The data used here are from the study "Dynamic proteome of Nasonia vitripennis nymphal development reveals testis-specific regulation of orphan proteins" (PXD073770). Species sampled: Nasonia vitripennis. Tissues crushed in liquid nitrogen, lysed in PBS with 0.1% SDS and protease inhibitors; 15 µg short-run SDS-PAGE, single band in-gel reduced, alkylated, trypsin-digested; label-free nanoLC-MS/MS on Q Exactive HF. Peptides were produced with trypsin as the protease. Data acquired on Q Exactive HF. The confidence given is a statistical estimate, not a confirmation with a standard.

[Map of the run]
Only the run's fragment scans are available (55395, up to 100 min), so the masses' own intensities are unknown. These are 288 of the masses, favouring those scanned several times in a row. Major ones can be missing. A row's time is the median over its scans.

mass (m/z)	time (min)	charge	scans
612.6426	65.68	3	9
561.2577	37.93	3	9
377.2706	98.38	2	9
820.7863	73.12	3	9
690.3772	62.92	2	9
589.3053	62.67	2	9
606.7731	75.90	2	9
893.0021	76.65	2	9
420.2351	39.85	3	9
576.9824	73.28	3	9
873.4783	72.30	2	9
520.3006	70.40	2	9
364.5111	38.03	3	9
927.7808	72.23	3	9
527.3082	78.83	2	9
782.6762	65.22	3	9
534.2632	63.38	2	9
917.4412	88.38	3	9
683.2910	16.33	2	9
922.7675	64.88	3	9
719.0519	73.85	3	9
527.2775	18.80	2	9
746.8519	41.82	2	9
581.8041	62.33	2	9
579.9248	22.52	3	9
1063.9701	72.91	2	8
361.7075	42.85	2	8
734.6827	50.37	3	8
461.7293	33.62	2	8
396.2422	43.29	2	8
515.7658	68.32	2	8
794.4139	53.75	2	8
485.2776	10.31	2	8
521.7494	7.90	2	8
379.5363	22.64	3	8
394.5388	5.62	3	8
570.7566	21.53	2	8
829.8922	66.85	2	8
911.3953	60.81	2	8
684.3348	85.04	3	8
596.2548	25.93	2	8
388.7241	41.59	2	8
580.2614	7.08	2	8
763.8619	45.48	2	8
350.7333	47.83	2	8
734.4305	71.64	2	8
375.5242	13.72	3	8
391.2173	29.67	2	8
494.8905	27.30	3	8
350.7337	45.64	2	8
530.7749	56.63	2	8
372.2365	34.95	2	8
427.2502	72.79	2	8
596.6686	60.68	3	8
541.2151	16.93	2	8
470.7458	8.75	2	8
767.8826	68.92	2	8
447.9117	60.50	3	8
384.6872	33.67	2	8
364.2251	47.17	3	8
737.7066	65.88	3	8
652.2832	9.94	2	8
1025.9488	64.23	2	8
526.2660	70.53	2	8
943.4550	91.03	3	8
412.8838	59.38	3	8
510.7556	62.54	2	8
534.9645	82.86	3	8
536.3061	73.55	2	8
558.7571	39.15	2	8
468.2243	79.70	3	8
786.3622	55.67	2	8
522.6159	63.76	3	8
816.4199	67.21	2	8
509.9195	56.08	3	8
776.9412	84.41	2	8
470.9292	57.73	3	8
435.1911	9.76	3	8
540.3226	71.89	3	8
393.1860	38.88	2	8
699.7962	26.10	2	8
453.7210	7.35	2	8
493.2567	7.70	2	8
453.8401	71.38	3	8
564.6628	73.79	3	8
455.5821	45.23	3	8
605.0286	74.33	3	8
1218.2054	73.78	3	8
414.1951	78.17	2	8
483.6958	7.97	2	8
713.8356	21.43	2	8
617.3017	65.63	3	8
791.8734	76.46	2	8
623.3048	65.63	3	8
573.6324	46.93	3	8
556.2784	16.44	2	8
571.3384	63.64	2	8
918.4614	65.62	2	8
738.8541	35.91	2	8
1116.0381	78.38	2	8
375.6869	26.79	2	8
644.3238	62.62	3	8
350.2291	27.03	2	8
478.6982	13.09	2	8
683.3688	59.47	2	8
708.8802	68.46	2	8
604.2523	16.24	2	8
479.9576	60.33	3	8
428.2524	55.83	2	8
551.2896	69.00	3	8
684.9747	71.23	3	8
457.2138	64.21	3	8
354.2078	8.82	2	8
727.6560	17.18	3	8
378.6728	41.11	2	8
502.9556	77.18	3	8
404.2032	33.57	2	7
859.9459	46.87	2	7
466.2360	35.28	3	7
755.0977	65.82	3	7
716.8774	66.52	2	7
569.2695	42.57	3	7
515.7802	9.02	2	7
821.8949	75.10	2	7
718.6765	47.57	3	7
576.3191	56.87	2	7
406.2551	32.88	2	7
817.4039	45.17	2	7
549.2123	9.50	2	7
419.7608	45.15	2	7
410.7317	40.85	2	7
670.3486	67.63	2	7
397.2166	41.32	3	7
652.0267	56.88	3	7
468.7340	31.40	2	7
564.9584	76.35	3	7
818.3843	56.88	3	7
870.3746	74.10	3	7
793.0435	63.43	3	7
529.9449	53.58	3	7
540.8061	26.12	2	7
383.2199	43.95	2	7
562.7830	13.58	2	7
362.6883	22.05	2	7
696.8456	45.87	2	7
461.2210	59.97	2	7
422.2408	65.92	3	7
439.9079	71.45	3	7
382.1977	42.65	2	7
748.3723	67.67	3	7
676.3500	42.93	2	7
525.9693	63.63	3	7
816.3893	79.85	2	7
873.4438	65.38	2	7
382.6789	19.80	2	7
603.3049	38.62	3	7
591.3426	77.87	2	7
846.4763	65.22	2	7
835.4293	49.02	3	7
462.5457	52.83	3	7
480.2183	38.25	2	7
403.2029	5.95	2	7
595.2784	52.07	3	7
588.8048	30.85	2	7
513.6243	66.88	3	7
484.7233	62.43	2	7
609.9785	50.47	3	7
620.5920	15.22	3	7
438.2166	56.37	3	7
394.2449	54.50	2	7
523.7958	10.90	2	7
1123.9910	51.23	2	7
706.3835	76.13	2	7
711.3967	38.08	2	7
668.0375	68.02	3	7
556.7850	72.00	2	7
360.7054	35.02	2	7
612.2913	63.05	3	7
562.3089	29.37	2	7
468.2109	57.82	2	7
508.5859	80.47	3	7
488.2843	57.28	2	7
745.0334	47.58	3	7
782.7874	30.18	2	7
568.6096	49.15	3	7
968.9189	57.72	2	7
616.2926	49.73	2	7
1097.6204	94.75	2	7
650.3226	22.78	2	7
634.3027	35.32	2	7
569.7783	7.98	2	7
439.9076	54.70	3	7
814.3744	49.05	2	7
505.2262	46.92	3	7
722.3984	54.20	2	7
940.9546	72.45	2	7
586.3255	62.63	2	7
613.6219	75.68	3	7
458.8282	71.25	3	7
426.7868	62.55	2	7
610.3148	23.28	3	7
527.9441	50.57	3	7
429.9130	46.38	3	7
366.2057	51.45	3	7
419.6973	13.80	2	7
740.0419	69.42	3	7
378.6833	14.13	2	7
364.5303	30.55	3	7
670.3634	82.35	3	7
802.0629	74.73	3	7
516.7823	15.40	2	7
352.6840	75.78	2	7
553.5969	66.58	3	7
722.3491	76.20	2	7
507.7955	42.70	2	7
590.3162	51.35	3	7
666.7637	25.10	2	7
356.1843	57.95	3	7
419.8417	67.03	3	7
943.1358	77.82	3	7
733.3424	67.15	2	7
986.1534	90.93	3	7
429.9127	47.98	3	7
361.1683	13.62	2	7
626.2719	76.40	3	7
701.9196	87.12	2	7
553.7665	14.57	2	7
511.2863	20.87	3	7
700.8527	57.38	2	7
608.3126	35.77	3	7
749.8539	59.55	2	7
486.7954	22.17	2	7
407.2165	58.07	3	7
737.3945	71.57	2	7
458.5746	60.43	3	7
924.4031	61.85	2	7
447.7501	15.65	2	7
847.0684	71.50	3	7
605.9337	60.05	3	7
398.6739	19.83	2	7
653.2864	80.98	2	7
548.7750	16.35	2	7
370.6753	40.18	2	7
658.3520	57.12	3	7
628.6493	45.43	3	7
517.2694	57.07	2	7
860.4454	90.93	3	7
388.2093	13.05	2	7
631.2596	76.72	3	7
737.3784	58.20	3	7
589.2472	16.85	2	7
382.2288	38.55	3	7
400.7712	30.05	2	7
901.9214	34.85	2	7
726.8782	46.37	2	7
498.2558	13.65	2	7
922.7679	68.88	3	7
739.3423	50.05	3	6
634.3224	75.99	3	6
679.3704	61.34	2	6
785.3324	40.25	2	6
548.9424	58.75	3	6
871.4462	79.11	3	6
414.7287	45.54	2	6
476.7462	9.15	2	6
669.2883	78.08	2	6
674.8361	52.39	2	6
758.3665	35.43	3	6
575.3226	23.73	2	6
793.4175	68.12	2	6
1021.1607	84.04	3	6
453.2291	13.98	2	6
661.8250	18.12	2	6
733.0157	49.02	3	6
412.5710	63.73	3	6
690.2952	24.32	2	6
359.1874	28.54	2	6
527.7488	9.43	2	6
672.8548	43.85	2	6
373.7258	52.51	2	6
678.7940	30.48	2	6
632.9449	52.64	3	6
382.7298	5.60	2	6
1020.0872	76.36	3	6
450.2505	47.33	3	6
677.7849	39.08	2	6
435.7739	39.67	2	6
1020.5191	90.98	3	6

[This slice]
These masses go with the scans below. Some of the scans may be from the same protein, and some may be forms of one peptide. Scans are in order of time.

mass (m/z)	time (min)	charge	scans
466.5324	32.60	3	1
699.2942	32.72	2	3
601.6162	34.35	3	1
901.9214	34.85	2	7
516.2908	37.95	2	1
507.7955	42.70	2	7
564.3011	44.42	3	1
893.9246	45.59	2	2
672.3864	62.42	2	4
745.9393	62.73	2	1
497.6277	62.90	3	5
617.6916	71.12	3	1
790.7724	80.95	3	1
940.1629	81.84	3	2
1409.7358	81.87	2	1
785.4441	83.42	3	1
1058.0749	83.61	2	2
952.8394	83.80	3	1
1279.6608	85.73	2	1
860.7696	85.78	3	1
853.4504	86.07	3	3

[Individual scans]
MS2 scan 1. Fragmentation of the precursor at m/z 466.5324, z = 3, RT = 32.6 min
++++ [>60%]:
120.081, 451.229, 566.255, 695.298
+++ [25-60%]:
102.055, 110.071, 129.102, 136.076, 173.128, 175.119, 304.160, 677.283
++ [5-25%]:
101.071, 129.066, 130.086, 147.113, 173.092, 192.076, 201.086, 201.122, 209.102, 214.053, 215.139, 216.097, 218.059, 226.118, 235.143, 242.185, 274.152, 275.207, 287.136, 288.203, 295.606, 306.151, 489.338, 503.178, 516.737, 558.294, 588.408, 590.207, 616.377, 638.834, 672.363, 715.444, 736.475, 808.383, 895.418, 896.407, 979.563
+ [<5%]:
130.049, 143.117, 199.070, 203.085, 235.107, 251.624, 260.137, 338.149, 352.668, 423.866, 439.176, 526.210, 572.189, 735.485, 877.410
Potential peptides:
- M[Oxidation]M[Oxidation]AHSLEDFER: 99%
Peak assignments: 102.055 -> immonium E, 110.071 -> immonium H, 120.081 -> immonium F, 173.128 -> internal-SL-CO, 175.119 -> y1+, 201.122 -> internal-SL, 209.102 -> internal-AH, 226.118 -> y3++, 287.136 -> y2-NH3+, 295.606 -> b5++, 304.160 -> y2+, 439.176 -> b4-CH4SO+, 451.229 -> y3+, 503.178 -> b4+, 516.737 -> y8++, 526.210 -> b5-CH4SO+, 566.255 -> y4+, 572.189 -> b5-H2O+, 590.207 -> b5+, 677.283 -> y5-H2O+, 695.298 -> y5+, 808.383 -> y6+, 877.410 -> y7-H2O+, 895.418 -> y7+

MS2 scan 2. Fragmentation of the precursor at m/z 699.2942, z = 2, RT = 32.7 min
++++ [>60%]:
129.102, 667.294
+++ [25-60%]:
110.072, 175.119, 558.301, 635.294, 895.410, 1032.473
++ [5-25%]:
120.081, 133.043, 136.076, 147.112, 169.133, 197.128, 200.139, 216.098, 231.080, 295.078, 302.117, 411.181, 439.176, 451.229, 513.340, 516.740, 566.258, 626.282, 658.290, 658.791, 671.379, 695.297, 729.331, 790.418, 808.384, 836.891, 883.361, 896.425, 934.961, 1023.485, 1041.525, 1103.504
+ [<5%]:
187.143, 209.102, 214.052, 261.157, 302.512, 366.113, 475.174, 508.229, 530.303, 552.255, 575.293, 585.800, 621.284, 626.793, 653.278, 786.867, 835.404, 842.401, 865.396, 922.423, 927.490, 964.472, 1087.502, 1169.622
Same neutral mass as scan 1, at another charge and at about the same time. The peaks in common include that scan's y1+, y3+, y4+, y5+, y6+, y7+ and y8++.
Potential peptides:
- M[Oxidation]M[Oxidation]AHSLEDFER: 99%
Peak assignments: 110.072 -> immonium H, 120.081 -> immonium F, 175.119 -> y1+, 231.080 -> b2-CH4SO+, 295.078 -> b2+, 302.117 -> b3-CH4SO+, 366.113 -> b3+, 439.176 -> b4-CH4SO+, 451.229 -> y3+, 508.229 -> y8-NH3++, 516.740 -> y8++, 552.255 -> y9++, 566.258 -> y4+, 667.294 -> precursor-CH4SO++, 695.297 -> y5+, 808.384 -> y6+, 883.361 -> b8-CH4SO+, 895.410 -> y7+, 1032.473 -> y8+, 1103.504 -> y9+

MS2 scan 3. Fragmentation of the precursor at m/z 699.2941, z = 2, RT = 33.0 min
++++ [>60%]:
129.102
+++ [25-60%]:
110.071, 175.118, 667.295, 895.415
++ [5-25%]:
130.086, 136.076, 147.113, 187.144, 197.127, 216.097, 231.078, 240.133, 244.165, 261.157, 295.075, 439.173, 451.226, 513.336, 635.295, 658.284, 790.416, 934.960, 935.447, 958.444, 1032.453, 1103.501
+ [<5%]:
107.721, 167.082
The same precursor as scan 2 and at about the same time. Shared peaks include that scan's b2+, y1+, y3+, y7+ and y9+.
Potential peptides:
- M[Oxidation]M[Oxidation]AHSLEDFER: 90%
Peak assignments: 110.071 -> immonium H, 175.118 -> y1+, 231.078 -> b2-CH4SO+, 295.075 -> b2+, 439.173 -> b4-CH4SO+, 451.226 -> y3+, 667.295 -> precursor-CH4SO++, 895.415 -> y7+, 1103.501 -> y9+

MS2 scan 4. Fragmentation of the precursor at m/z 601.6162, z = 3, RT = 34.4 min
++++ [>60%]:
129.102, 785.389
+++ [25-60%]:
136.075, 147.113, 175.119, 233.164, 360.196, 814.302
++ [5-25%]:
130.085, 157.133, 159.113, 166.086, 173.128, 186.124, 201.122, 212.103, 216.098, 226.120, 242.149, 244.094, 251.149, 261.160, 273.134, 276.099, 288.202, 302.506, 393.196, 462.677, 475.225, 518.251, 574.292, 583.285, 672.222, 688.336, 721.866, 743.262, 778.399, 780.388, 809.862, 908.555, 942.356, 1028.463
Potential peptides:
- LSAGAM[Oxidation]VENEPNVDGQR: 99%
Peak assignments: 173.128 -> a2+, 175.119 -> y1+, 201.122 -> b2+, 216.098 -> internal-SAG, 276.099 -> internal-GAM[Oxidation], 360.196 -> y3+, 393.196 -> y7++, 475.225 -> y4+, 574.292 -> y5+, 688.336 -> y6+, 785.389 -> y7+, 1028.463 -> y9+

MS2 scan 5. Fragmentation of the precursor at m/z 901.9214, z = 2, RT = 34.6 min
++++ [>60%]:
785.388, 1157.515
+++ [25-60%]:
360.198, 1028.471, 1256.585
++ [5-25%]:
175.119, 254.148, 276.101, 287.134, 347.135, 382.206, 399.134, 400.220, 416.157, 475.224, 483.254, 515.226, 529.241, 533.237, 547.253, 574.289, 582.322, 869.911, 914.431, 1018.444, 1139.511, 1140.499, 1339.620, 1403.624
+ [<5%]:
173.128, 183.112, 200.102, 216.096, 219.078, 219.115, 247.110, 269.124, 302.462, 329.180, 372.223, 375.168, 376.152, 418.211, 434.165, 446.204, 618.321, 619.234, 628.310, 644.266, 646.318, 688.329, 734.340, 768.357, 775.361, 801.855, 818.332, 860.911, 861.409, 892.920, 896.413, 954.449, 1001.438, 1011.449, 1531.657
Same neutral mass as scan 4, at another charge and at about the same time. The peaks in common include scan 4's y1+, y3+, y4+, y5+, y6+, y7+ and y9+.
Potential peptides:
- LSAGAM[Oxidation]VENEPNVDGQR: 99%
Peak assignments: 173.128 -> a2+, 175.119 -> y1+, 183.112 -> b2-H2O+, 200.102 -> internal-AGA, 216.096 -> internal-SAG, 219.078 -> internal-AM[Oxidation], 219.115 -> internal-M[Oxidation]V-CO, 247.110 -> internal-M[Oxidation]V, 254.148 -> b3-H2O+, 276.101 -> internal-GAM[Oxidation], 287.134 -> internal-SAGA, 329.180 -> b4+, 347.135 -> internal-AGAM[Oxidation], 360.198 -> y3+, 372.223 -> a5+, 375.168 -> internal-GAM[Oxidation]V, 376.152 -> internal-M[Oxidation]VE, 382.206 -> b5-H2O+, 400.220 -> b5+, 475.224 -> y4+, 483.254 -> b6-CH4SO+, 529.241 -> b6-H2O+, 547.253 -> b6+, 574.289 -> y5+, 582.322 -> b7-CH4SO+, 618.321 -> a7+, 628.310 -> b7-H2O+, 646.318 -> b7+, 688.329 -> y6+, 768.357 -> y7-NH3+, 775.361 -> b8+, 785.388 -> y7+, 801.855 -> y15++, 892.920 -> precursor-H2O++, 896.413 -> y8-H2O+, 914.431 -> y8+, 954.449 -> b10-CH4SO+, 1011.449 -> y9-NH3+, 1018.444 -> b10+, 1028.471 -> y9+, 1139.511 -> y10-H2O+, 1140.499 -> y10-NH3+, 1157.515 -> y10+, 1256.585 -> y11+, 1339.620 -> y12-CH4SO+, 1403.624 -> y12+, 1531.657 -> y14+

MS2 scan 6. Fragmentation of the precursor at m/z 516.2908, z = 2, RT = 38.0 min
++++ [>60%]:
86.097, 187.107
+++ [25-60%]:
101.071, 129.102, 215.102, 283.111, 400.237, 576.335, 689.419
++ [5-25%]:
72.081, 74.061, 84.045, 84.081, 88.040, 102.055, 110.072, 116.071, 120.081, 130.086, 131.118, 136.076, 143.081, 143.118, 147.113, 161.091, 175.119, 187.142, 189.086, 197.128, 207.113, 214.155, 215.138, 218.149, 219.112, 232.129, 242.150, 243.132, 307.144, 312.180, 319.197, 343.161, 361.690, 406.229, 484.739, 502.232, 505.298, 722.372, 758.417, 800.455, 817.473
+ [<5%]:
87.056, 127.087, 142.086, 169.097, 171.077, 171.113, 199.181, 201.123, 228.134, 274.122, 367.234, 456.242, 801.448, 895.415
Potential peptides:
- DVQLAVSTAK: 99%
Peak assignments: 72.081 -> immonium V, 74.061 -> immonium T, 84.045 -> immonium Q-NH3, 84.081 -> immonium K-NH3, 86.097 -> immonium L/I, 88.040 -> a1+, 101.071 -> immonium Q, 129.102 -> y1-H2O+, 130.086 -> y1-NH3+, 143.118 -> internal-AV-CO, 147.113 -> y1+, 161.091 -> internal-ST-CO, 171.077 -> internal-ST-H2O, 171.113 -> internal-AV, 187.107 -> a2+, 189.086 -> internal-ST, 201.123 -> y2-NH3+, 214.155 -> internal-QL-CO, 215.102 -> b2+, 218.149 -> y2+, 228.134 -> internal-VQ, 242.150 -> internal-QL, 319.197 -> y3+, 343.161 -> b3+, 400.237 -> y8-H2O++, 406.229 -> y4+, 456.242 -> b4+, 505.298 -> y5+, 576.335 -> y6+, 689.419 -> y7+, 800.455 -> y8-NH3+, 817.473 -> y8+

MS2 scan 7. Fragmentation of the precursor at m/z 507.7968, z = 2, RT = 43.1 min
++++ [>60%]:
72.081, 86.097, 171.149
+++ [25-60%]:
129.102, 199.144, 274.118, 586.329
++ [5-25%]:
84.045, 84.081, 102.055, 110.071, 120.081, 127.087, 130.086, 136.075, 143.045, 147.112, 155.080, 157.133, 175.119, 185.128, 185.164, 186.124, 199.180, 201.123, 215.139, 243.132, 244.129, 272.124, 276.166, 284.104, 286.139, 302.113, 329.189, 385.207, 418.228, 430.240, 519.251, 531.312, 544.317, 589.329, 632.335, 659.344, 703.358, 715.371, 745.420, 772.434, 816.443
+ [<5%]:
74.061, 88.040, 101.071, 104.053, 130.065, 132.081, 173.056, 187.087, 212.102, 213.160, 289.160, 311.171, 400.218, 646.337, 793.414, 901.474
Potential peptides:
- VVIGDLPSSK: 99%
Peak assignments: 72.081 -> immonium V, 84.081 -> immonium K-NH3, 86.097 -> immonium L/I, 88.040 -> immonium D, 129.102 -> y1-H2O+, 130.086 -> y1-NH3+, 147.112 -> y1+, 171.149 -> a2+, 199.144 -> b2+, 272.124 -> internal-PSS, 286.139 -> internal-IGD, 385.207 -> internal-VIGD, 400.218 -> y4-H2O+, 418.228 -> y4+, 531.312 -> y5+, 646.337 -> y6+, 703.358 -> y7+, 816.443 -> y8+
Likely also present: DWEGVTPGR/2 at m/z 508.74, with 175.119 -> y1+, 302.113 -> b2+, 329.189 -> y3+, 430.240 -> y4+, 586.329 -> y6+, 715.371 -> y7+

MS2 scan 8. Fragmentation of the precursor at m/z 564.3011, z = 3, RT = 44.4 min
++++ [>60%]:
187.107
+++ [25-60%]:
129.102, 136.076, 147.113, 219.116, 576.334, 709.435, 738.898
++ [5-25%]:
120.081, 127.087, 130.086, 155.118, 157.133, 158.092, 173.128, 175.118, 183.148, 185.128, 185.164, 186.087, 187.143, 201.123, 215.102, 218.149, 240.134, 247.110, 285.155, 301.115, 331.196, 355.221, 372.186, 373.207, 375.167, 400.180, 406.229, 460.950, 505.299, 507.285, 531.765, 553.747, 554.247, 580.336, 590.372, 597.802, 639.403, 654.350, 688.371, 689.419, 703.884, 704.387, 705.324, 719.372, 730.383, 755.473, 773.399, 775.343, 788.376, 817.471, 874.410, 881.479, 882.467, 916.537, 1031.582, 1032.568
Relative to scan 6, this peptide measures about 659.31 Da heavier. Recurring here: that scan's b2+, y1+, y2+, y4+, y5+, y6+, y7+ and y8+.
Potential peptides:
- DVTSEKDVQLAVSTAK: 99%
Peak assignments: 129.102 -> y1-H2O+, 130.086 -> y1-NH3+, 147.113 -> y1+, 157.133 -> internal-LA-CO, 185.128 -> internal-LA, 187.107 -> a2+, 201.123 -> y2-NH3+, 215.102 -> b2+, 218.149 -> y2+, 406.229 -> y4+, 505.299 -> y5+, 507.285 -> y10-H2O++, 576.334 -> y6+, 580.336 -> y11++, 688.371 -> y13++, 689.419 -> y7+, 730.383 -> y14-NH3++, 738.898 -> y14++, 775.343 -> b7+, 817.471 -> y8+, 874.410 -> b8+, 916.537 -> y9+, 1031.582 -> y10+

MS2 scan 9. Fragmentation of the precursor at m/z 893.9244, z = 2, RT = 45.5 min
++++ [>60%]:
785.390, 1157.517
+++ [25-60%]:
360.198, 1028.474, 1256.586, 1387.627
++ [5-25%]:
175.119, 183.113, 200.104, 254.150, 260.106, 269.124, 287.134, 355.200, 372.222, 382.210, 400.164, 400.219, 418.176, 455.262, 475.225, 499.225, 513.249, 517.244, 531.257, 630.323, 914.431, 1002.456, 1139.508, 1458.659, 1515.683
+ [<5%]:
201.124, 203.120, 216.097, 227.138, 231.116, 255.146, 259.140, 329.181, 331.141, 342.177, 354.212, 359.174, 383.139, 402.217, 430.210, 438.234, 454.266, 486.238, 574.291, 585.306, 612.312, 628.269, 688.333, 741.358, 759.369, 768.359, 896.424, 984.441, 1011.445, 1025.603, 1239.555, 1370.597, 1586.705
Against scan 4, the neutral mass is about 15.99 Da lighter. Recurring here: scan 4's b2+, y1+, y3+, y4+, y5+, y6+, y7+ and y9+.
Potential peptides:
- LSAGAMVENEPNVDGQR: 99%
Peak assignments: 175.119 -> y1+, 183.113 -> b2-H2O+, 200.104 -> internal-AGA, 201.124 -> b2+, 203.120 -> internal-MV-CO, 216.097 -> internal-SAG, 231.116 -> internal-MV, 254.150 -> b3-H2O+, 260.106 -> internal-GAM, 287.134 -> internal-SAGA, 329.181 -> b4+, 331.141 -> internal-AGAM, 359.174 -> internal-GAMV, 360.198 -> y3+, 372.222 -> a5+, 382.210 -> b5-H2O+, 400.219 -> b5+, 475.225 -> y4+, 513.249 -> b6-H2O+, 531.257 -> b6+, 574.291 -> y5+, 612.312 -> b7-H2O+, 630.323 -> b7+, 688.333 -> y6+, 741.358 -> b8-H2O+, 759.369 -> b8+, 768.359 -> y7-NH3+, 785.390 -> y7+, 896.424 -> y8-H2O+, 914.431 -> y8+, 984.441 -> b10-H2O+, 1002.456 -> b10+, 1011.445 -> y9-NH3+, 1028.474 -> y9+, 1139.508 -> y10-H2O+, 1157.517 -> y10+, 1239.555 -> y11-NH3+, 1256.586 -> y11+, 1370.597 -> y12-NH3+, 1387.627 -> y12+, 1458.659 -> y13+, 1515.683 -> y14+, 1586.705 -> y15+

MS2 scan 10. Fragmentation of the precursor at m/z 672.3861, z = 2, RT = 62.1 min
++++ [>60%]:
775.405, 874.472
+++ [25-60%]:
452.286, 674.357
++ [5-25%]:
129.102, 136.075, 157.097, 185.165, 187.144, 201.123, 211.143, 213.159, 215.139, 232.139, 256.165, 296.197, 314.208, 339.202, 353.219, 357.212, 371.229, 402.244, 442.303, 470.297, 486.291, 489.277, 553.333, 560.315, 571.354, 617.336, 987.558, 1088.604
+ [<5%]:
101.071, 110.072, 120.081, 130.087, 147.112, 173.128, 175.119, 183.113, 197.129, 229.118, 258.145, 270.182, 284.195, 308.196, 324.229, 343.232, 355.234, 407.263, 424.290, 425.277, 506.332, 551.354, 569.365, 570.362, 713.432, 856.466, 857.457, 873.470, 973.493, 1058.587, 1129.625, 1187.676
Potential peptides:
- GVVTLVTGGASGLGR: 99%
Peak assignments: 129.102 -> a2+, 157.097 -> b2+, 173.128 -> internal-VT-CO, 175.119 -> y1+, 183.113 -> internal-VT-H2O, 185.165 -> internal-LV-CO, 187.144 -> internal-TL-CO, 197.129 -> internal-TL-H2O, 201.123 -> internal-VT, 213.159 -> internal-LV, 215.139 -> internal-TL, 232.139 -> y2+, 256.165 -> b3+, 258.145 -> internal-VTG, 296.197 -> internal-VTL-H2O, 314.208 -> internal-VTL, 339.202 -> b4-H2O+, 357.212 -> b4+, 371.229 -> internal-LVTG, 402.244 -> y4+, 442.303 -> a5+, 452.286 -> b5-H2O+, 470.297 -> b5+, 489.277 -> y5+, 551.354 -> b6-H2O+, 560.315 -> y6+, 569.365 -> b6+, 617.336 -> y7+, 674.357 -> y8+, 775.405 -> y9+, 856.466 -> y10-H2O+, 874.472 -> y10+, 987.558 -> y11+, 1088.604 -> y12+, 1187.676 -> y13+

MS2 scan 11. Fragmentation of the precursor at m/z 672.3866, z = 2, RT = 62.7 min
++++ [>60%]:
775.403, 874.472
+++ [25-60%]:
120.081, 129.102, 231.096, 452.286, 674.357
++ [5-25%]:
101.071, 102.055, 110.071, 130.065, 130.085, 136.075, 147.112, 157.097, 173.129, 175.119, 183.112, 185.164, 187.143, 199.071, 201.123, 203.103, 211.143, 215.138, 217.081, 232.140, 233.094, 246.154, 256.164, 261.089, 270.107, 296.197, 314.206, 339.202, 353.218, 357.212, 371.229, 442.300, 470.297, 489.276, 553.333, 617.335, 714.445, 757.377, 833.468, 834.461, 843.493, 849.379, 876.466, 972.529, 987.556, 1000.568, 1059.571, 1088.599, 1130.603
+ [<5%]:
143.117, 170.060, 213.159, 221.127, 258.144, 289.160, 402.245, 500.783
Same precursor as scan 10. Shared peaks include that scan's y4+, y5+, y7+, y8+, y9+, y10+, y11+ and y12+.
Potential peptides:
- GVVTLVTGGASGLGR: 99%
Peak assignments: 129.102 -> a2+, 157.097 -> b2+, 173.129 -> internal-VT-CO, 175.119 -> y1+, 183.112 -> internal-VT-H2O, 185.164 -> internal-LV-CO, 187.143 -> internal-TL-CO, 201.123 -> internal-VT, 213.159 -> internal-LV, 215.138 -> internal-TL, 232.140 -> y2+, 256.164 -> b3+, 258.144 -> internal-VTG, 296.197 -> internal-VTL-H2O, 314.206 -> internal-VTL, 339.202 -> b4-H2O+, 357.212 -> b4+, 371.229 -> internal-LVTG, 402.245 -> y4+, 442.300 -> a5+, 452.286 -> b5-H2O+, 470.297 -> b5+, 489.276 -> y5+, 617.335 -> y7+, 674.357 -> y8+, 775.403 -> y9+, 874.472 -> y10+, 987.556 -> y11+, 1088.599 -> y12+

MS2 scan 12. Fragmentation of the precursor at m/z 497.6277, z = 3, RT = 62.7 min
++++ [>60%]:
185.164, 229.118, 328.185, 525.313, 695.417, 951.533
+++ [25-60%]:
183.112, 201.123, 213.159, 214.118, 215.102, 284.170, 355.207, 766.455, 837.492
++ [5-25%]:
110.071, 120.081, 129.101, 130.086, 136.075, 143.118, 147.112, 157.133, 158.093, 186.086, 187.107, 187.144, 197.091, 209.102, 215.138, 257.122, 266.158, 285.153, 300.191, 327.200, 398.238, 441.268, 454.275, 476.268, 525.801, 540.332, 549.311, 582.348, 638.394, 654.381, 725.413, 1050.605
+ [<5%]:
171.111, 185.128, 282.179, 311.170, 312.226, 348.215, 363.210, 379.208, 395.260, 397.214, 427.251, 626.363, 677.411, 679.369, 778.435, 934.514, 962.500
Potential peptides:
- LDVLVNAAGIAVAHK: 99%
Peak assignments: 110.071 -> immonium H, 129.101 -> y1-H2O+, 130.086 -> y1-NH3+, 143.118 -> internal-GI-CO, 147.112 -> y1+, 157.133 -> internal-IA-CO, 158.093 -> internal-NA-CO, 171.111 -> internal-GI, 185.128 -> internal-IA, 185.164 -> internal-VL-CO, 186.086 -> internal-NA, 187.107 -> internal-DV-CO, 201.123 -> a2+, 209.102 -> internal-AH, 213.159 -> internal-VL, 214.118 -> internal-VN, 215.102 -> internal-DV, 229.118 -> b2+, 257.122 -> internal-NAA, 266.158 -> y2-H2O+, 284.170 -> y2+, 285.153 -> internal-VNA, 300.191 -> a3+, 312.226 -> internal-VLV, 327.200 -> internal-LVN, 328.185 -> b3+, 348.215 -> y7++, 355.207 -> y3+, 379.208 -> internal-AVAH, 398.238 -> internal-LVNA, 427.251 -> internal-DVLV, 441.268 -> b4+, 454.275 -> y4+, 476.268 -> y10++, 525.313 -> y5+, 525.801 -> y11++, 540.332 -> b5+, 582.348 -> y12++, 638.394 -> y6+, 654.381 -> b6+, 695.417 -> y7+, 725.413 -> b7+, 766.455 -> y8+, 778.435 -> b8-H2O+, 837.492 -> y9+, 934.514 -> y10-NH3+, 951.533 -> y10+, 1050.605 -> y11+

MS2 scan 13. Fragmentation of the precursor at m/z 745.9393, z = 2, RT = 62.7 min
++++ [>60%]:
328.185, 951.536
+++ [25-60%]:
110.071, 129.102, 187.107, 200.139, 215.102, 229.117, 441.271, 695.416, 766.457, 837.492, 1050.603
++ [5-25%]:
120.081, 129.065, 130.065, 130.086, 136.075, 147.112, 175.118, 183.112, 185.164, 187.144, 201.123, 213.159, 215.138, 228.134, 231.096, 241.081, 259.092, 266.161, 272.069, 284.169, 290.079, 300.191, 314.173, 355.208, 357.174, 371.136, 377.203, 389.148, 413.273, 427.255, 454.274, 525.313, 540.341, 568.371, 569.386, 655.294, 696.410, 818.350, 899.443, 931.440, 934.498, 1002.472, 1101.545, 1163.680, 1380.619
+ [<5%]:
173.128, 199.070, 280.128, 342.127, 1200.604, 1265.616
The same neutral mass as scan 12, in a different charge state and at about the same time. Shared peaks include scan 12's y3+, y4+, y5+, y7+, y8+, y9+, y10+ and y11+.
Potential peptides:
- LDVLVNAAGIAVAHK: 99%
Peak assignments: 110.071 -> immonium H, 129.065 -> internal-AG, 129.102 -> y1-H2O+, 130.086 -> y1-NH3+, 147.112 -> y1+, 185.164 -> internal-VL-CO, 187.107 -> internal-DV-CO, 201.123 -> a2+, 213.159 -> internal-VL, 215.102 -> internal-DV, 229.117 -> b2+, 266.161 -> y2-H2O+, 284.169 -> y2+, 300.191 -> a3+, 328.185 -> b3+, 355.208 -> y3+, 413.273 -> a4+, 427.255 -> internal-DVLV, 441.271 -> b4+, 454.274 -> y4+, 525.313 -> y5+, 540.341 -> b5+, 695.416 -> y7+, 766.457 -> y8+, 837.492 -> y9+, 934.498 -> y10-NH3+, 951.536 -> y10+, 1050.603 -> y11+, 1163.680 -> y12+

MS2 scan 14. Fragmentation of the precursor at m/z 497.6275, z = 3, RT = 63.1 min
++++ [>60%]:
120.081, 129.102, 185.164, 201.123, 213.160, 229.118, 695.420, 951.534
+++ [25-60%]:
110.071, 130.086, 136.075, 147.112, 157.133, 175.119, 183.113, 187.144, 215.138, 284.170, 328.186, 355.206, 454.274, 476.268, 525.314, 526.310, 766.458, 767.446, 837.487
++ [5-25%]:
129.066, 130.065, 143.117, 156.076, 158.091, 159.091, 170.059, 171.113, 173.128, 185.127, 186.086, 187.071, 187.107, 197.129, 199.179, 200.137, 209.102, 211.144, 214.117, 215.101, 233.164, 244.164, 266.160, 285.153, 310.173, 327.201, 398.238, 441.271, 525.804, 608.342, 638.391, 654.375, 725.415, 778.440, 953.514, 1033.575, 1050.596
Same precursor as scan 12 and at about the same time. The peaks in common include that scan's y6+, y7+, y8+, y9+, y10+, y10++, y11+ and y11++.
Potential peptides:
- LDVLVNAAGIAVAHK: 99%
Peak assignments: 110.071 -> immonium H, 129.066 -> internal-AG, 129.102 -> y1-H2O+, 130.086 -> y1-NH3+, 143.117 -> internal-GI-CO, 147.112 -> y1+, 157.133 -> internal-IA-CO, 158.091 -> internal-NA-CO, 171.113 -> internal-GI, 185.127 -> internal-IA, 185.164 -> internal-VL-CO, 186.086 -> internal-NA, 187.107 -> internal-DV-CO, 201.123 -> a2+, 209.102 -> internal-AH, 213.160 -> internal-VL, 214.117 -> internal-VN, 215.101 -> internal-DV, 229.118 -> b2+, 266.160 -> y2-H2O+, 284.170 -> y2+, 285.153 -> internal-VNA, 310.173 -> b3-H2O+, 327.201 -> internal-LVN, 328.186 -> b3+, 355.206 -> y3+, 398.238 -> internal-LVNA, 441.271 -> b4+, 454.274 -> y4+, 476.268 -> y10++, 525.314 -> y5+, 525.804 -> y11++, 638.391 -> y6+, 654.375 -> b6+, 695.420 -> y7+, 725.415 -> b7+, 766.458 -> y8+, 778.440 -> b8-H2O+, 837.487 -> y9+, 951.534 -> y10+, 1033.575 -> y11-NH3+, 1050.596 -> y11+

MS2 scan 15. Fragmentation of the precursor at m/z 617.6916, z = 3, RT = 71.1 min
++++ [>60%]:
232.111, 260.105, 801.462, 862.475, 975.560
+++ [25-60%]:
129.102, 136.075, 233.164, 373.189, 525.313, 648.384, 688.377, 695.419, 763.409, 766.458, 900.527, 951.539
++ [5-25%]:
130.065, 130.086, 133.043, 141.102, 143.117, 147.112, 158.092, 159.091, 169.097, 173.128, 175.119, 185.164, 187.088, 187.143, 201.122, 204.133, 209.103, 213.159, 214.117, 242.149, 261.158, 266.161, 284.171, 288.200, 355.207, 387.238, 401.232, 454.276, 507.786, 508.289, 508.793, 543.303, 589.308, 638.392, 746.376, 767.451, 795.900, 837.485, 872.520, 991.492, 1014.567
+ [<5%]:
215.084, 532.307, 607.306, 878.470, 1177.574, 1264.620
Compared with scan 13, this peptide measures about 360.19 Da heavier. Recurring here: that scan's y2+, y3+, y4+, y5+, y7+, y8+, y9+ and y10+. Shifted by that mass: that scan's b2+ to 589.308 (b5+ here), b3+ to 688.377 (b6+ here), b4+ to 801.462 (b7+ here), b5+ to 900.527 (b8+ here).
Potential peptides:
- FGRLDVLVNAAGIAVAHK: 99%
Peak assignments: 129.102 -> y1-H2O+, 130.086 -> y1-NH3+, 147.112 -> y1+, 187.088 -> b2-H2O+, 242.149 -> internal-AGI, 266.161 -> y2-H2O+, 284.171 -> y2+, 355.207 -> y3+, 401.232 -> b7++, 454.276 -> y4+, 507.786 -> b9++, 508.289 -> y5-NH3+, 525.313 -> y5+, 543.303 -> b10++, 589.308 -> b5+, 638.392 -> y6+, 688.377 -> b6+, 695.419 -> y7+, 766.458 -> y8+, 801.462 -> b7+, 837.485 -> y9+, 900.527 -> b8+, 951.539 -> y10+, 1014.567 -> b9+

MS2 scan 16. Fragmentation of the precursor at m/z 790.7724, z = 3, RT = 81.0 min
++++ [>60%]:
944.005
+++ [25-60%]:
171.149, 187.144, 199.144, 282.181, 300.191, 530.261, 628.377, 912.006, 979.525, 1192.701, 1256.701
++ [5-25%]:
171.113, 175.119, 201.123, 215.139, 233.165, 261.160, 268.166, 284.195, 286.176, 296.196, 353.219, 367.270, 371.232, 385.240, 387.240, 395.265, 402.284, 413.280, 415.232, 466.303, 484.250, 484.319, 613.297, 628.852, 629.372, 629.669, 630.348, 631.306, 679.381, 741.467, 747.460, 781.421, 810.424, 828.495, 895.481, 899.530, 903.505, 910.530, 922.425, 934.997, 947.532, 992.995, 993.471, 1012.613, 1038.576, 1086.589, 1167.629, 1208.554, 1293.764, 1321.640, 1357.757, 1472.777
Potential peptides:
- VVTIAPGLFDTPM[Oxidation]LASLPEKVR: 99%
Peak assignments: 171.113 -> internal-GL, 171.149 -> a2+, 175.119 -> y1+, 187.144 -> internal-TI-CO, 199.144 -> b2+, 201.123 -> internal-VT, 215.139 -> internal-TI, 233.165 -> internal-LF-CO, 261.160 -> internal-LF, 268.166 -> internal-PGL, 282.181 -> b3-H2O+, 286.176 -> internal-TIA, 300.191 -> b3+, 371.232 -> y6++, 395.265 -> b4-H2O+, 402.284 -> y3+, 413.280 -> b4+, 415.232 -> internal-PGLF, 466.303 -> b5-H2O+, 530.261 -> internal-PGLFD, 628.377 -> y5+, 628.852 -> y11++, 631.306 -> internal-PGLFDT, 679.381 -> y12++, 741.467 -> y6+, 810.424 -> y14++, 828.495 -> y7+, 895.481 -> y16++, 899.530 -> y8+, 912.006 -> y17-CH4SO++, 934.997 -> y17-H2O++, 944.005 -> y17++, 979.525 -> y18++, 1012.613 -> y9+, 1086.589 -> y20++, 1192.701 -> y11-CH4SO+, 1256.701 -> y11+, 1357.757 -> y12+, 1472.777 -> y13+

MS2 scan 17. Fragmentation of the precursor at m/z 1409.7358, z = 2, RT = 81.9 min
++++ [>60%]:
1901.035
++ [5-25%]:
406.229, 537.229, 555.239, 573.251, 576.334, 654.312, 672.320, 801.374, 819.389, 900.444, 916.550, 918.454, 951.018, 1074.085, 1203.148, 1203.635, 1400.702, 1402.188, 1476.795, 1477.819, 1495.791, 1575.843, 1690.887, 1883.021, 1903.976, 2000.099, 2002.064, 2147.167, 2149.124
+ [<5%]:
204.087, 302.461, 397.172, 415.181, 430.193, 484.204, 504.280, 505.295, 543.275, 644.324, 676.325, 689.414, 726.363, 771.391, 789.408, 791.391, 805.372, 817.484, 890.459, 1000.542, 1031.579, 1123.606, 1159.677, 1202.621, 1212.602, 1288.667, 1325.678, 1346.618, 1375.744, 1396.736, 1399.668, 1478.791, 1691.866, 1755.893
Relative to scan 8, this peptide measures about 1127.58 Da heavier. Shared peaks include that scan's y4+, y5+, y6+, y7+, y8+, y9+ and y10+.
Potential peptides:
- ELGDSAVFVPLDVTSEKDVQLAVSTAK: 99%
Peak assignments: 397.172 -> b4-H2O+, 406.229 -> y4+, 415.181 -> b4+, 484.204 -> b5-H2O+, 505.295 -> y5+, 555.239 -> b6-H2O+, 573.251 -> b6+, 576.334 -> y6+, 644.324 -> a7+, 654.312 -> b7-H2O+, 672.320 -> b7+, 689.414 -> y7+, 791.391 -> a8+, 801.374 -> b8-H2O+, 817.484 -> y8+, 819.389 -> b8+, 890.459 -> a9+, 900.444 -> b9-H2O+, 916.550 -> y9+, 918.454 -> b9+, 951.018 -> y18++, 1000.542 -> y19++, 1031.579 -> y10+, 1074.085 -> y20++, 1123.606 -> y21++, 1159.677 -> y11+, 1288.667 -> y25++, 1375.744 -> y13+, 1476.795 -> y14+, 1575.843 -> y15+, 1690.887 -> y16+, 1883.021 -> y18-H2O+, 1901.035 -> y18+, 2000.099 -> y19+, 2147.167 -> y20+

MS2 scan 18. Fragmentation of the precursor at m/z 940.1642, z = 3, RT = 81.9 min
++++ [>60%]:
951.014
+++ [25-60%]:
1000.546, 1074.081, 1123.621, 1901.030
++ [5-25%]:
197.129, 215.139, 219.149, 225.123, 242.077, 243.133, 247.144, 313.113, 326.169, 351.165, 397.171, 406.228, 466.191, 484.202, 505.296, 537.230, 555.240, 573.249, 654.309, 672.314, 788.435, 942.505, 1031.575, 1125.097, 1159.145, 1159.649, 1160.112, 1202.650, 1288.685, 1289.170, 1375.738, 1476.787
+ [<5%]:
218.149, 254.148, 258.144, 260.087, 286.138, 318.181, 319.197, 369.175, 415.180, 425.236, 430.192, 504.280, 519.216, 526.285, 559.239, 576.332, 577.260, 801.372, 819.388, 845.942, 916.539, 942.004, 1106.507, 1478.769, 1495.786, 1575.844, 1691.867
Same neutral mass as scan 17, in a different charge state and at about the same time. The peaks in common include that scan's y14+, y15+, y18+, y18++, y19++, y20++, y21++ and y25++.
Potential peptides:
- ELGDSAVFVPLDVTSEKDVQLAVSTAK: 99%
Peak assignments: 197.129 -> internal-VP, 215.139 -> a2+, 218.149 -> y2+, 219.149 -> internal-VF-CO, 225.123 -> b2-H2O+, 242.077 -> internal-GDS-H2O, 243.133 -> b2+, 247.144 -> internal-VF, 258.144 -> internal-EK, 260.087 -> internal-GDS, 286.138 -> internal-LGD, 318.181 -> internal-AVF, 319.197 -> y3+, 326.169 -> internal-PLD, 397.171 -> b4-H2O+, 406.228 -> y4+, 415.180 -> b4+, 425.236 -> internal-VPLD, 484.202 -> b5-H2O+, 505.296 -> y5+, 526.285 -> internal-PLDVT, 555.240 -> b6-H2O+, 573.249 -> b6+, 576.332 -> y6+, 654.309 -> b7-H2O+, 672.314 -> b7+, 788.435 -> y15++, 801.372 -> b8-H2O+, 819.388 -> b8+, 845.942 -> y16++, 916.539 -> y9+, 942.004 -> y18-H2O++, 942.505 -> y18-NH3++, 951.014 -> y18++, 1000.546 -> y19++, 1031.575 -> y10+, 1074.081 -> y20++, 1123.621 -> y21++, 1159.145 -> y22++, 1159.649 -> y11+, 1202.650 -> y23++, 1288.685 -> y25++, 1375.738 -> y13+, 1476.787 -> y14+, 1575.844 -> y15+, 1901.030 -> y18+

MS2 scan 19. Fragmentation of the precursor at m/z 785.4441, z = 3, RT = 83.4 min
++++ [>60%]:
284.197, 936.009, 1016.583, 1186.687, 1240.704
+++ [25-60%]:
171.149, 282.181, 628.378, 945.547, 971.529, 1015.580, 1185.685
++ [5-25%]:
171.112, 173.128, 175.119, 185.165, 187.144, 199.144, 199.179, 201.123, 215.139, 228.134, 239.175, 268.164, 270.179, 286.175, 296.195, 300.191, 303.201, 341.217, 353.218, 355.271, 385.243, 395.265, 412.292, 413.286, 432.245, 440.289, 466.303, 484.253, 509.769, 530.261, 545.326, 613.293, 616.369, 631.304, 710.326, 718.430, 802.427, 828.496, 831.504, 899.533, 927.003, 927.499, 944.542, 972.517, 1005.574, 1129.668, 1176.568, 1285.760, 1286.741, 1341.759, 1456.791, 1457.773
Against scan 16, the neutral mass is about 15.98 Da lighter. The peaks in common include scan 16's b2+, b3+, y1+, y5+, y7+ and y8+. Moved by the same mass, divided by the ion's charge: scan 16's y11+ to 1240.704, y12+ to 1341.759, y13+ to 1456.791, y14++ to 802.427, y17++ to 936.009.
Potential peptides:
- VVTIAPGLFDTPMLASLPEKVR: 99%
Peak assignments: 171.149 -> a2+, 175.119 -> y1+, 199.144 -> b2+, 268.164 -> internal-PGL, 282.181 -> b3-H2O+, 286.175 -> internal-TIA, 300.191 -> b3+, 385.243 -> internal-VTIA, 395.265 -> b4-H2O+, 466.303 -> b5-H2O+, 530.261 -> internal-PGLFD, 628.378 -> y5+, 802.427 -> y14++, 828.496 -> y7+, 899.533 -> y8+, 927.003 -> y17-H2O++, 927.499 -> y17-NH3++, 936.009 -> y17++, 971.529 -> y18++, 1240.704 -> y11+, 1341.759 -> y12+, 1456.791 -> y13+
Likely also present: LGLVGLANTLAIEGVK/2 at m/z 784.48, with 171.112 -> b2+, 284.197 -> b3+, 303.201 -> y3+, 432.245 -> y4+, 440.289 -> b5+, 545.326 -> y5+, 616.369 -> y6+, 944.542 -> y9+, 1015.580 -> y10+, 1185.685 -> y12+

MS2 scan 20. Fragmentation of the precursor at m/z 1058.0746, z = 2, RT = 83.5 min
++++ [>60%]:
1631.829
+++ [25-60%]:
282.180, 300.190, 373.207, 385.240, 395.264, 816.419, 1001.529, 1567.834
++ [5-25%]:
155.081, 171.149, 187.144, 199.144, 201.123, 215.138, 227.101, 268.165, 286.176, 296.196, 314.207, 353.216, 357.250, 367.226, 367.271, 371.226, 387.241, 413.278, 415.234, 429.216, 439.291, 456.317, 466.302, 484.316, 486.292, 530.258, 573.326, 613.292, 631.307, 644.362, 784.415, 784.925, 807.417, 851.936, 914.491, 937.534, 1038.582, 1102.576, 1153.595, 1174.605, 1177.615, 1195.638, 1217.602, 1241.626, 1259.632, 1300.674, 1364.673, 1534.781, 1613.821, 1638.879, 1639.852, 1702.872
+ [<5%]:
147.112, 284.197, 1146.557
Compared with scan 16, the neutral mass is about 255.16 Da lighter. Shared peaks include that scan's b2+, b3+ and b4+. Shifted by that mass: that scan's y5+ to 373.207 (y3+ here), y7+ to 573.326 (y5+ here), y8+ to 644.362 (y6+ here), y11+ to 1001.529 (y9+ here), y12+ to 1102.576 (y10+ here).
Potential peptides:
- VVTIAPGLFDTPM[Oxidation]LASLPEK: 99%
Peak assignments: 147.112 -> y1+, 155.081 -> internal-PG, 171.149 -> a2+, 187.144 -> internal-TI-CO, 199.144 -> b2+, 201.123 -> internal-VT, 215.138 -> internal-TI, 227.101 -> internal-PE, 268.165 -> internal-PGL, 282.180 -> b3-H2O+, 286.176 -> internal-TIA, 296.196 -> internal-VTI-H2O, 300.190 -> b3+, 314.207 -> internal-VTI, 373.207 -> y3+, 395.264 -> b4-H2O+, 413.278 -> b4+, 415.234 -> internal-PGLF, 429.216 -> internal-PM[Oxidation]LA, 456.317 -> a5+, 466.302 -> b5-H2O+, 484.316 -> b5+, 486.292 -> y4+, 530.258 -> internal-PGLFD, 573.326 -> y5+, 631.307 -> internal-PGLFDT, 644.362 -> y6+, 784.415 -> y15-CH4SO++, 807.417 -> y15-H2O++, 816.419 -> y15++, 851.936 -> y16++, 937.534 -> y9-CH4SO+, 1001.529 -> y9+, 1038.582 -> y10-CH4SO+, 1102.576 -> y10+, 1217.602 -> y11+, 1300.674 -> y12-CH4SO+, 1364.673 -> y12+, 1534.781 -> y14+, 1567.834 -> y15-CH4SO+, 1613.821 -> y15-H2O+, 1631.829 -> y15+, 1638.879 -> y16-CH4SO+, 1702.872 -> y16+

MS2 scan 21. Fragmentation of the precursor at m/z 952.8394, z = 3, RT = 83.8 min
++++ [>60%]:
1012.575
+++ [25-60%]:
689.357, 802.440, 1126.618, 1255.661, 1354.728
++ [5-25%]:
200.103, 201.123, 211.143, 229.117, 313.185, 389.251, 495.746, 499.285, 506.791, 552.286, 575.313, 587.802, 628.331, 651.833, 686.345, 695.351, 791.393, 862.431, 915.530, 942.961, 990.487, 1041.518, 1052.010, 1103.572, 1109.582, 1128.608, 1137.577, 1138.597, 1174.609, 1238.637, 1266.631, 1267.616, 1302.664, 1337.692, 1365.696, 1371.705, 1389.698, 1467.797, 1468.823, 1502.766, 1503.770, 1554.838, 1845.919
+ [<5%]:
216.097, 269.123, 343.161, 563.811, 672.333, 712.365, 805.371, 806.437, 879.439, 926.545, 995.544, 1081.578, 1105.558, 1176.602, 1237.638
Potential peptides:
- LGKAEEYAQLAQSIVENPLLNGETIR: 99%
Peak assignments: 200.103 -> internal-AQ, 201.123 -> internal-SI, 211.143 -> internal-PL, 216.097 -> internal-QS, 229.117 -> internal-VE, 313.185 -> internal-AQL, 343.161 -> internal-VEN, 389.251 -> y3+, 495.746 -> b9++, 499.285 -> b5+, 506.791 -> y9++, 552.286 -> b10++, 563.811 -> y10++, 575.313 -> y5+, 587.802 -> b11++, 628.331 -> b6+, 651.833 -> b12++, 672.333 -> y6-NH3+, 686.345 -> b13-H2O++, 689.357 -> y6+, 695.351 -> b13++, 791.393 -> b7+, 802.440 -> y7+, 862.431 -> b8+, 915.530 -> y8+, 990.487 -> b9+, 995.544 -> y9-NH3+, 1012.575 -> y9+, 1103.572 -> b10+, 1109.582 -> y10-NH3+, 1126.618 -> y10+, 1174.609 -> b11+, 1237.638 -> y11-H2O+, 1238.637 -> y11-NH3+, 1255.661 -> y11+, 1302.664 -> b12+, 1337.692 -> y12-NH3+, 1354.728 -> y12+, 1389.698 -> b13+, 1467.797 -> y13+, 1502.766 -> b14+, 1503.770 -> b14+ iso1, 1554.838 -> y14+

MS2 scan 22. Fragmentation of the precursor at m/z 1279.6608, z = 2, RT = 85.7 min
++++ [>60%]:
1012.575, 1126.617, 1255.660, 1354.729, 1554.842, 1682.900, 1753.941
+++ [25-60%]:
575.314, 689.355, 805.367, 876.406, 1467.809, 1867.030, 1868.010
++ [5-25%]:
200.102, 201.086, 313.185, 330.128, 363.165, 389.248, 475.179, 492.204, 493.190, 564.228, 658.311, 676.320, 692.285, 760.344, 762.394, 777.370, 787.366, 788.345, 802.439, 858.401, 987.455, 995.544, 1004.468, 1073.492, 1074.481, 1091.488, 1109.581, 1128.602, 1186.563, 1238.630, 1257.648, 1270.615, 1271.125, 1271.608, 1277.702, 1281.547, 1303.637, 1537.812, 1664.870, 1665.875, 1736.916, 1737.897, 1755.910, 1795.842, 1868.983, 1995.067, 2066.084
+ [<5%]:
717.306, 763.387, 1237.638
Compared with scan 21, the neutral mass is about 298.19 Da lighter. The peaks in common include scan 21's y6+, y7+, y9+, y10+, y11+, y12+, y13+ and y14+. Moved by the same mass: that scan's b8+ to 564.228 (b5+ here), b9+ to 692.285 (b6+ here), b10+ to 805.367 (b7+ here), b11+ to 876.406 (b8+ here), b12+ to 1004.468 (b9+ here).
Potential peptides:
- AEEYAQLAQSIVENPLLNGETIR: 99%
Peak assignments: 200.102 -> internal-AQ, 201.086 -> b2+, 313.185 -> internal-AQL, 330.128 -> b3+, 363.165 -> internal-YAQ, 389.248 -> y3+, 475.179 -> b4-H2O+, 492.204 -> internal-EYAQ, 493.190 -> b4+, 564.228 -> b5+, 575.314 -> y5+, 689.355 -> y6+, 692.285 -> b6+, 777.370 -> a7+, 787.366 -> b7-H2O+, 788.345 -> b7-NH3+, 802.439 -> y7+, 805.367 -> b7+, 858.401 -> b8-H2O+, 876.406 -> b8+, 995.544 -> y9-NH3+, 1004.468 -> b9+, 1012.575 -> y9+, 1073.492 -> b10-H2O+, 1074.481 -> b10-NH3+, 1091.488 -> b10+, 1109.581 -> y10-NH3+, 1126.617 -> y10+, 1186.563 -> b11-H2O+, 1237.638 -> y11-H2O+, 1238.630 -> y11-NH3+, 1255.660 -> y11+, 1303.637 -> b12+, 1354.729 -> y12+, 1467.809 -> y13+, 1537.812 -> y14-NH3+, 1554.842 -> y14+, 1665.875 -> y15-NH3+, 1682.900 -> y15+, 1736.916 -> y16-NH3+, 1753.941 -> y16+, 1867.030 -> y17+, 1995.067 -> y18+

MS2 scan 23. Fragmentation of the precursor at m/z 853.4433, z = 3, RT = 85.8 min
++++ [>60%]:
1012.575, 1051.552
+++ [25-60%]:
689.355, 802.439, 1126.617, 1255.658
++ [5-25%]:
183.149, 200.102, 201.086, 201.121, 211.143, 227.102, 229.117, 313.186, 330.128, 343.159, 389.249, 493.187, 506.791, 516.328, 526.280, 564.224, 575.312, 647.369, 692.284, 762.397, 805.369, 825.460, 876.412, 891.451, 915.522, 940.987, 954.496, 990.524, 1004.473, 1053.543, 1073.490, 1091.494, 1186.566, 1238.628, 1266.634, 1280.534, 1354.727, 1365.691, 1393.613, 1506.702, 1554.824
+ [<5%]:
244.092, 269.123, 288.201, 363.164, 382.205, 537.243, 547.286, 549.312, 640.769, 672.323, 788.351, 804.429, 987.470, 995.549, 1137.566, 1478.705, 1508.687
The same neutral mass as scan 22, at another charge and at about the same time. The peaks in common include scan 22's y3+, y5+, y6+, y7+, y9+, y10+, y11+ and y12+.
Potential peptides:
- AEEYAQLAQSIVENPLLNGETIR: 99%
Peak assignments: 183.149 -> internal-PL-CO, 200.102 -> internal-AQ, 201.086 -> b2+, 201.121 -> internal-SI, 211.143 -> internal-PL, 229.117 -> internal-VE, 244.092 -> internal-EN, 288.201 -> y2+, 313.186 -> internal-AQL, 330.128 -> b3+, 343.159 -> internal-VEN, 363.164 -> internal-YAQ, 389.249 -> y3+, 493.187 -> b4+, 506.791 -> y9++, 564.224 -> b5+, 575.312 -> y5+, 672.323 -> y6-NH3+, 689.355 -> y6+, 692.284 -> b6+, 802.439 -> y7+, 805.369 -> b7+, 876.412 -> b8+, 915.522 -> y8+, 995.549 -> y9-NH3+, 1004.473 -> b9+, 1012.575 -> y9+, 1073.490 -> b10-H2O+, 1091.494 -> b10+, 1126.617 -> y10+, 1186.566 -> b11-H2O+, 1238.628 -> y11-NH3+, 1255.658 -> y11+, 1354.727 -> y12+
Likely also present: RVFIMDNC[Carbamidomethyl]EDLIPEYLNFIR/3 at m/z 853.09, with 516.328 -> b4+, 549.312 -> y4+, 647.369 -> b5+, 762.397 -> b6+, 825.460 -> y6+, 954.496 -> y7+, 1051.552 -> y8+, 1280.534 -> b10+, 1393.613 -> b11+, 1506.702 -> b12+

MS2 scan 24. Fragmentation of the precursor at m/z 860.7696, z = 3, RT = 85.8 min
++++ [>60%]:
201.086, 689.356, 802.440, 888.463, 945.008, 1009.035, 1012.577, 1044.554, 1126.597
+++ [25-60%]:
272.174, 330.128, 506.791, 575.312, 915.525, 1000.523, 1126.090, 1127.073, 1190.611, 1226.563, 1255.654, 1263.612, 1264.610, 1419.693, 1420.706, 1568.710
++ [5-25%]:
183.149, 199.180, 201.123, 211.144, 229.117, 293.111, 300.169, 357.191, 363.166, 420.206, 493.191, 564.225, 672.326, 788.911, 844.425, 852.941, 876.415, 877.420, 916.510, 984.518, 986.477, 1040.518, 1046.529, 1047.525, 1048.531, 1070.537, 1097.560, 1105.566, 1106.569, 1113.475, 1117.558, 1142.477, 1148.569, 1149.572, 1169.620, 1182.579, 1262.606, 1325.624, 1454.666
Potential peptides: no confident match

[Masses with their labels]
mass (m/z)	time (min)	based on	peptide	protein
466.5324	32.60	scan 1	M[Oxidation]M[Oxidation]AHSLEDFER	3-hydroxyacyl-CoA dehydrogenase type-2 (A0A7M7G9I7)
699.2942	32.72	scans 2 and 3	M[Oxidation]M[Oxidation]AHSLEDFER	3-hydroxyacyl-CoA dehydrogenase type-2 (A0A7M7G9I7)
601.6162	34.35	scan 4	LSAGAM[Oxidation]VENEPNVDGQR	3-hydroxyacyl-CoA dehydrogenase type-2 (A0A7M7G9I7)
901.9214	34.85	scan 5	LSAGAM[Oxidation]VENEPNVDGQR	3-hydroxyacyl-CoA dehydrogenase type-2 (A0A7M7G9I7)
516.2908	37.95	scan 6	DVQLAVSTAK	3-hydroxyacyl-CoA dehydrogenase type-2 (A0A7M7G9I7)
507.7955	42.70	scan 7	VVIGDLPSSK	3-hydroxyacyl-CoA dehydrogenase type-2 (A0A7M7G9I7)
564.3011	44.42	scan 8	DVTSEKDVQLAVSTAK	3-hydroxyacyl-CoA dehydrogenase type-2 (A0A7M7G9I7)
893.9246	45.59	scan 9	LSAGAMVENEPNVDGQR	3-hydroxyacyl-CoA dehydrogenase type-2 (A0A7M7G9I7)
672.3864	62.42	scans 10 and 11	GVVTLVTGGASGLGR	3-hydroxyacyl-CoA dehydrogenase type-2 (A0A7M7G9I7)
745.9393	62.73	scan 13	LDVLVNAAGIAVAHK	3-hydroxyacyl-CoA dehydrogenase type-2 (A0A7M7G9I7)
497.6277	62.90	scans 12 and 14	LDVLVNAAGIAVAHK	3-hydroxyacyl-CoA dehydrogenase type-2 (A0A7M7G9I7)
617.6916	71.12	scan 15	FGRLDVLVNAAGIAVAHK	3-hydroxyacyl-CoA dehydrogenase type-2 (A0A7M7G9I7)
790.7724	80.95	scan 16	VVTIAPGLFDTPM[Oxidation]LASLPEKVR	3-hydroxyacyl-CoA dehydrogenase type-2 (A0A7M7G9I7)
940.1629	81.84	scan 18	ELGDSAVFVPLDVTSEKDVQLAVSTAK	3-hydroxyacyl-CoA dehydrogenase type-2 (A0A7M7G9I7)
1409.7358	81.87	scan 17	ELGDSAVFVPLDVTSEKDVQLAVSTAK	3-hydroxyacyl-CoA dehydrogenase type-2 (A0A7M7G9I7)
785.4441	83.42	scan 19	VVTIAPGLFDTPMLASLPEKVR	3-hydroxyacyl-CoA dehydrogenase type-2 (A0A7M7G9I7)
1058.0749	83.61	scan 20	VVTIAPGLFDTPM[Oxidation]LASLPEK	3-hydroxyacyl-CoA dehydrogenase type-2 (A0A7M7G9I7)
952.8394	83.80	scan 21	LGKAEEYAQLAQSIVENPLLNGETIR	3-hydroxyacyl-CoA dehydrogenase type-2 (A0A7M7G9I7)
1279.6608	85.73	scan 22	AEEYAQLAQSIVENPLLNGETIR	3-hydroxyacyl-CoA dehydrogenase type-2 (A0A7M7G9I7)
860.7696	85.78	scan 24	unassigned	-
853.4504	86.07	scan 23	AEEYAQLAQSIVENPLLNGETIR	3-hydroxyacyl-CoA dehydrogenase type-2 (A0A7M7G9I7)

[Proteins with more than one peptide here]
- Scans 1, 2, 3, 4, 5, 6, 7, 8, 9, 10, 11, 12, 13, 14, 15, 16, 17, 18, 19, 20, 21, 22 and 23: 13 peptides of 3-hydroxyacyl-CoA dehydrogenase type-2 (100114736, A0A7M7G9I7). These scans cover residues 4-18, 31-40, 47-73, 76-93, 100-110, 125-141, 187-208 and 221-246 of its 255 residues.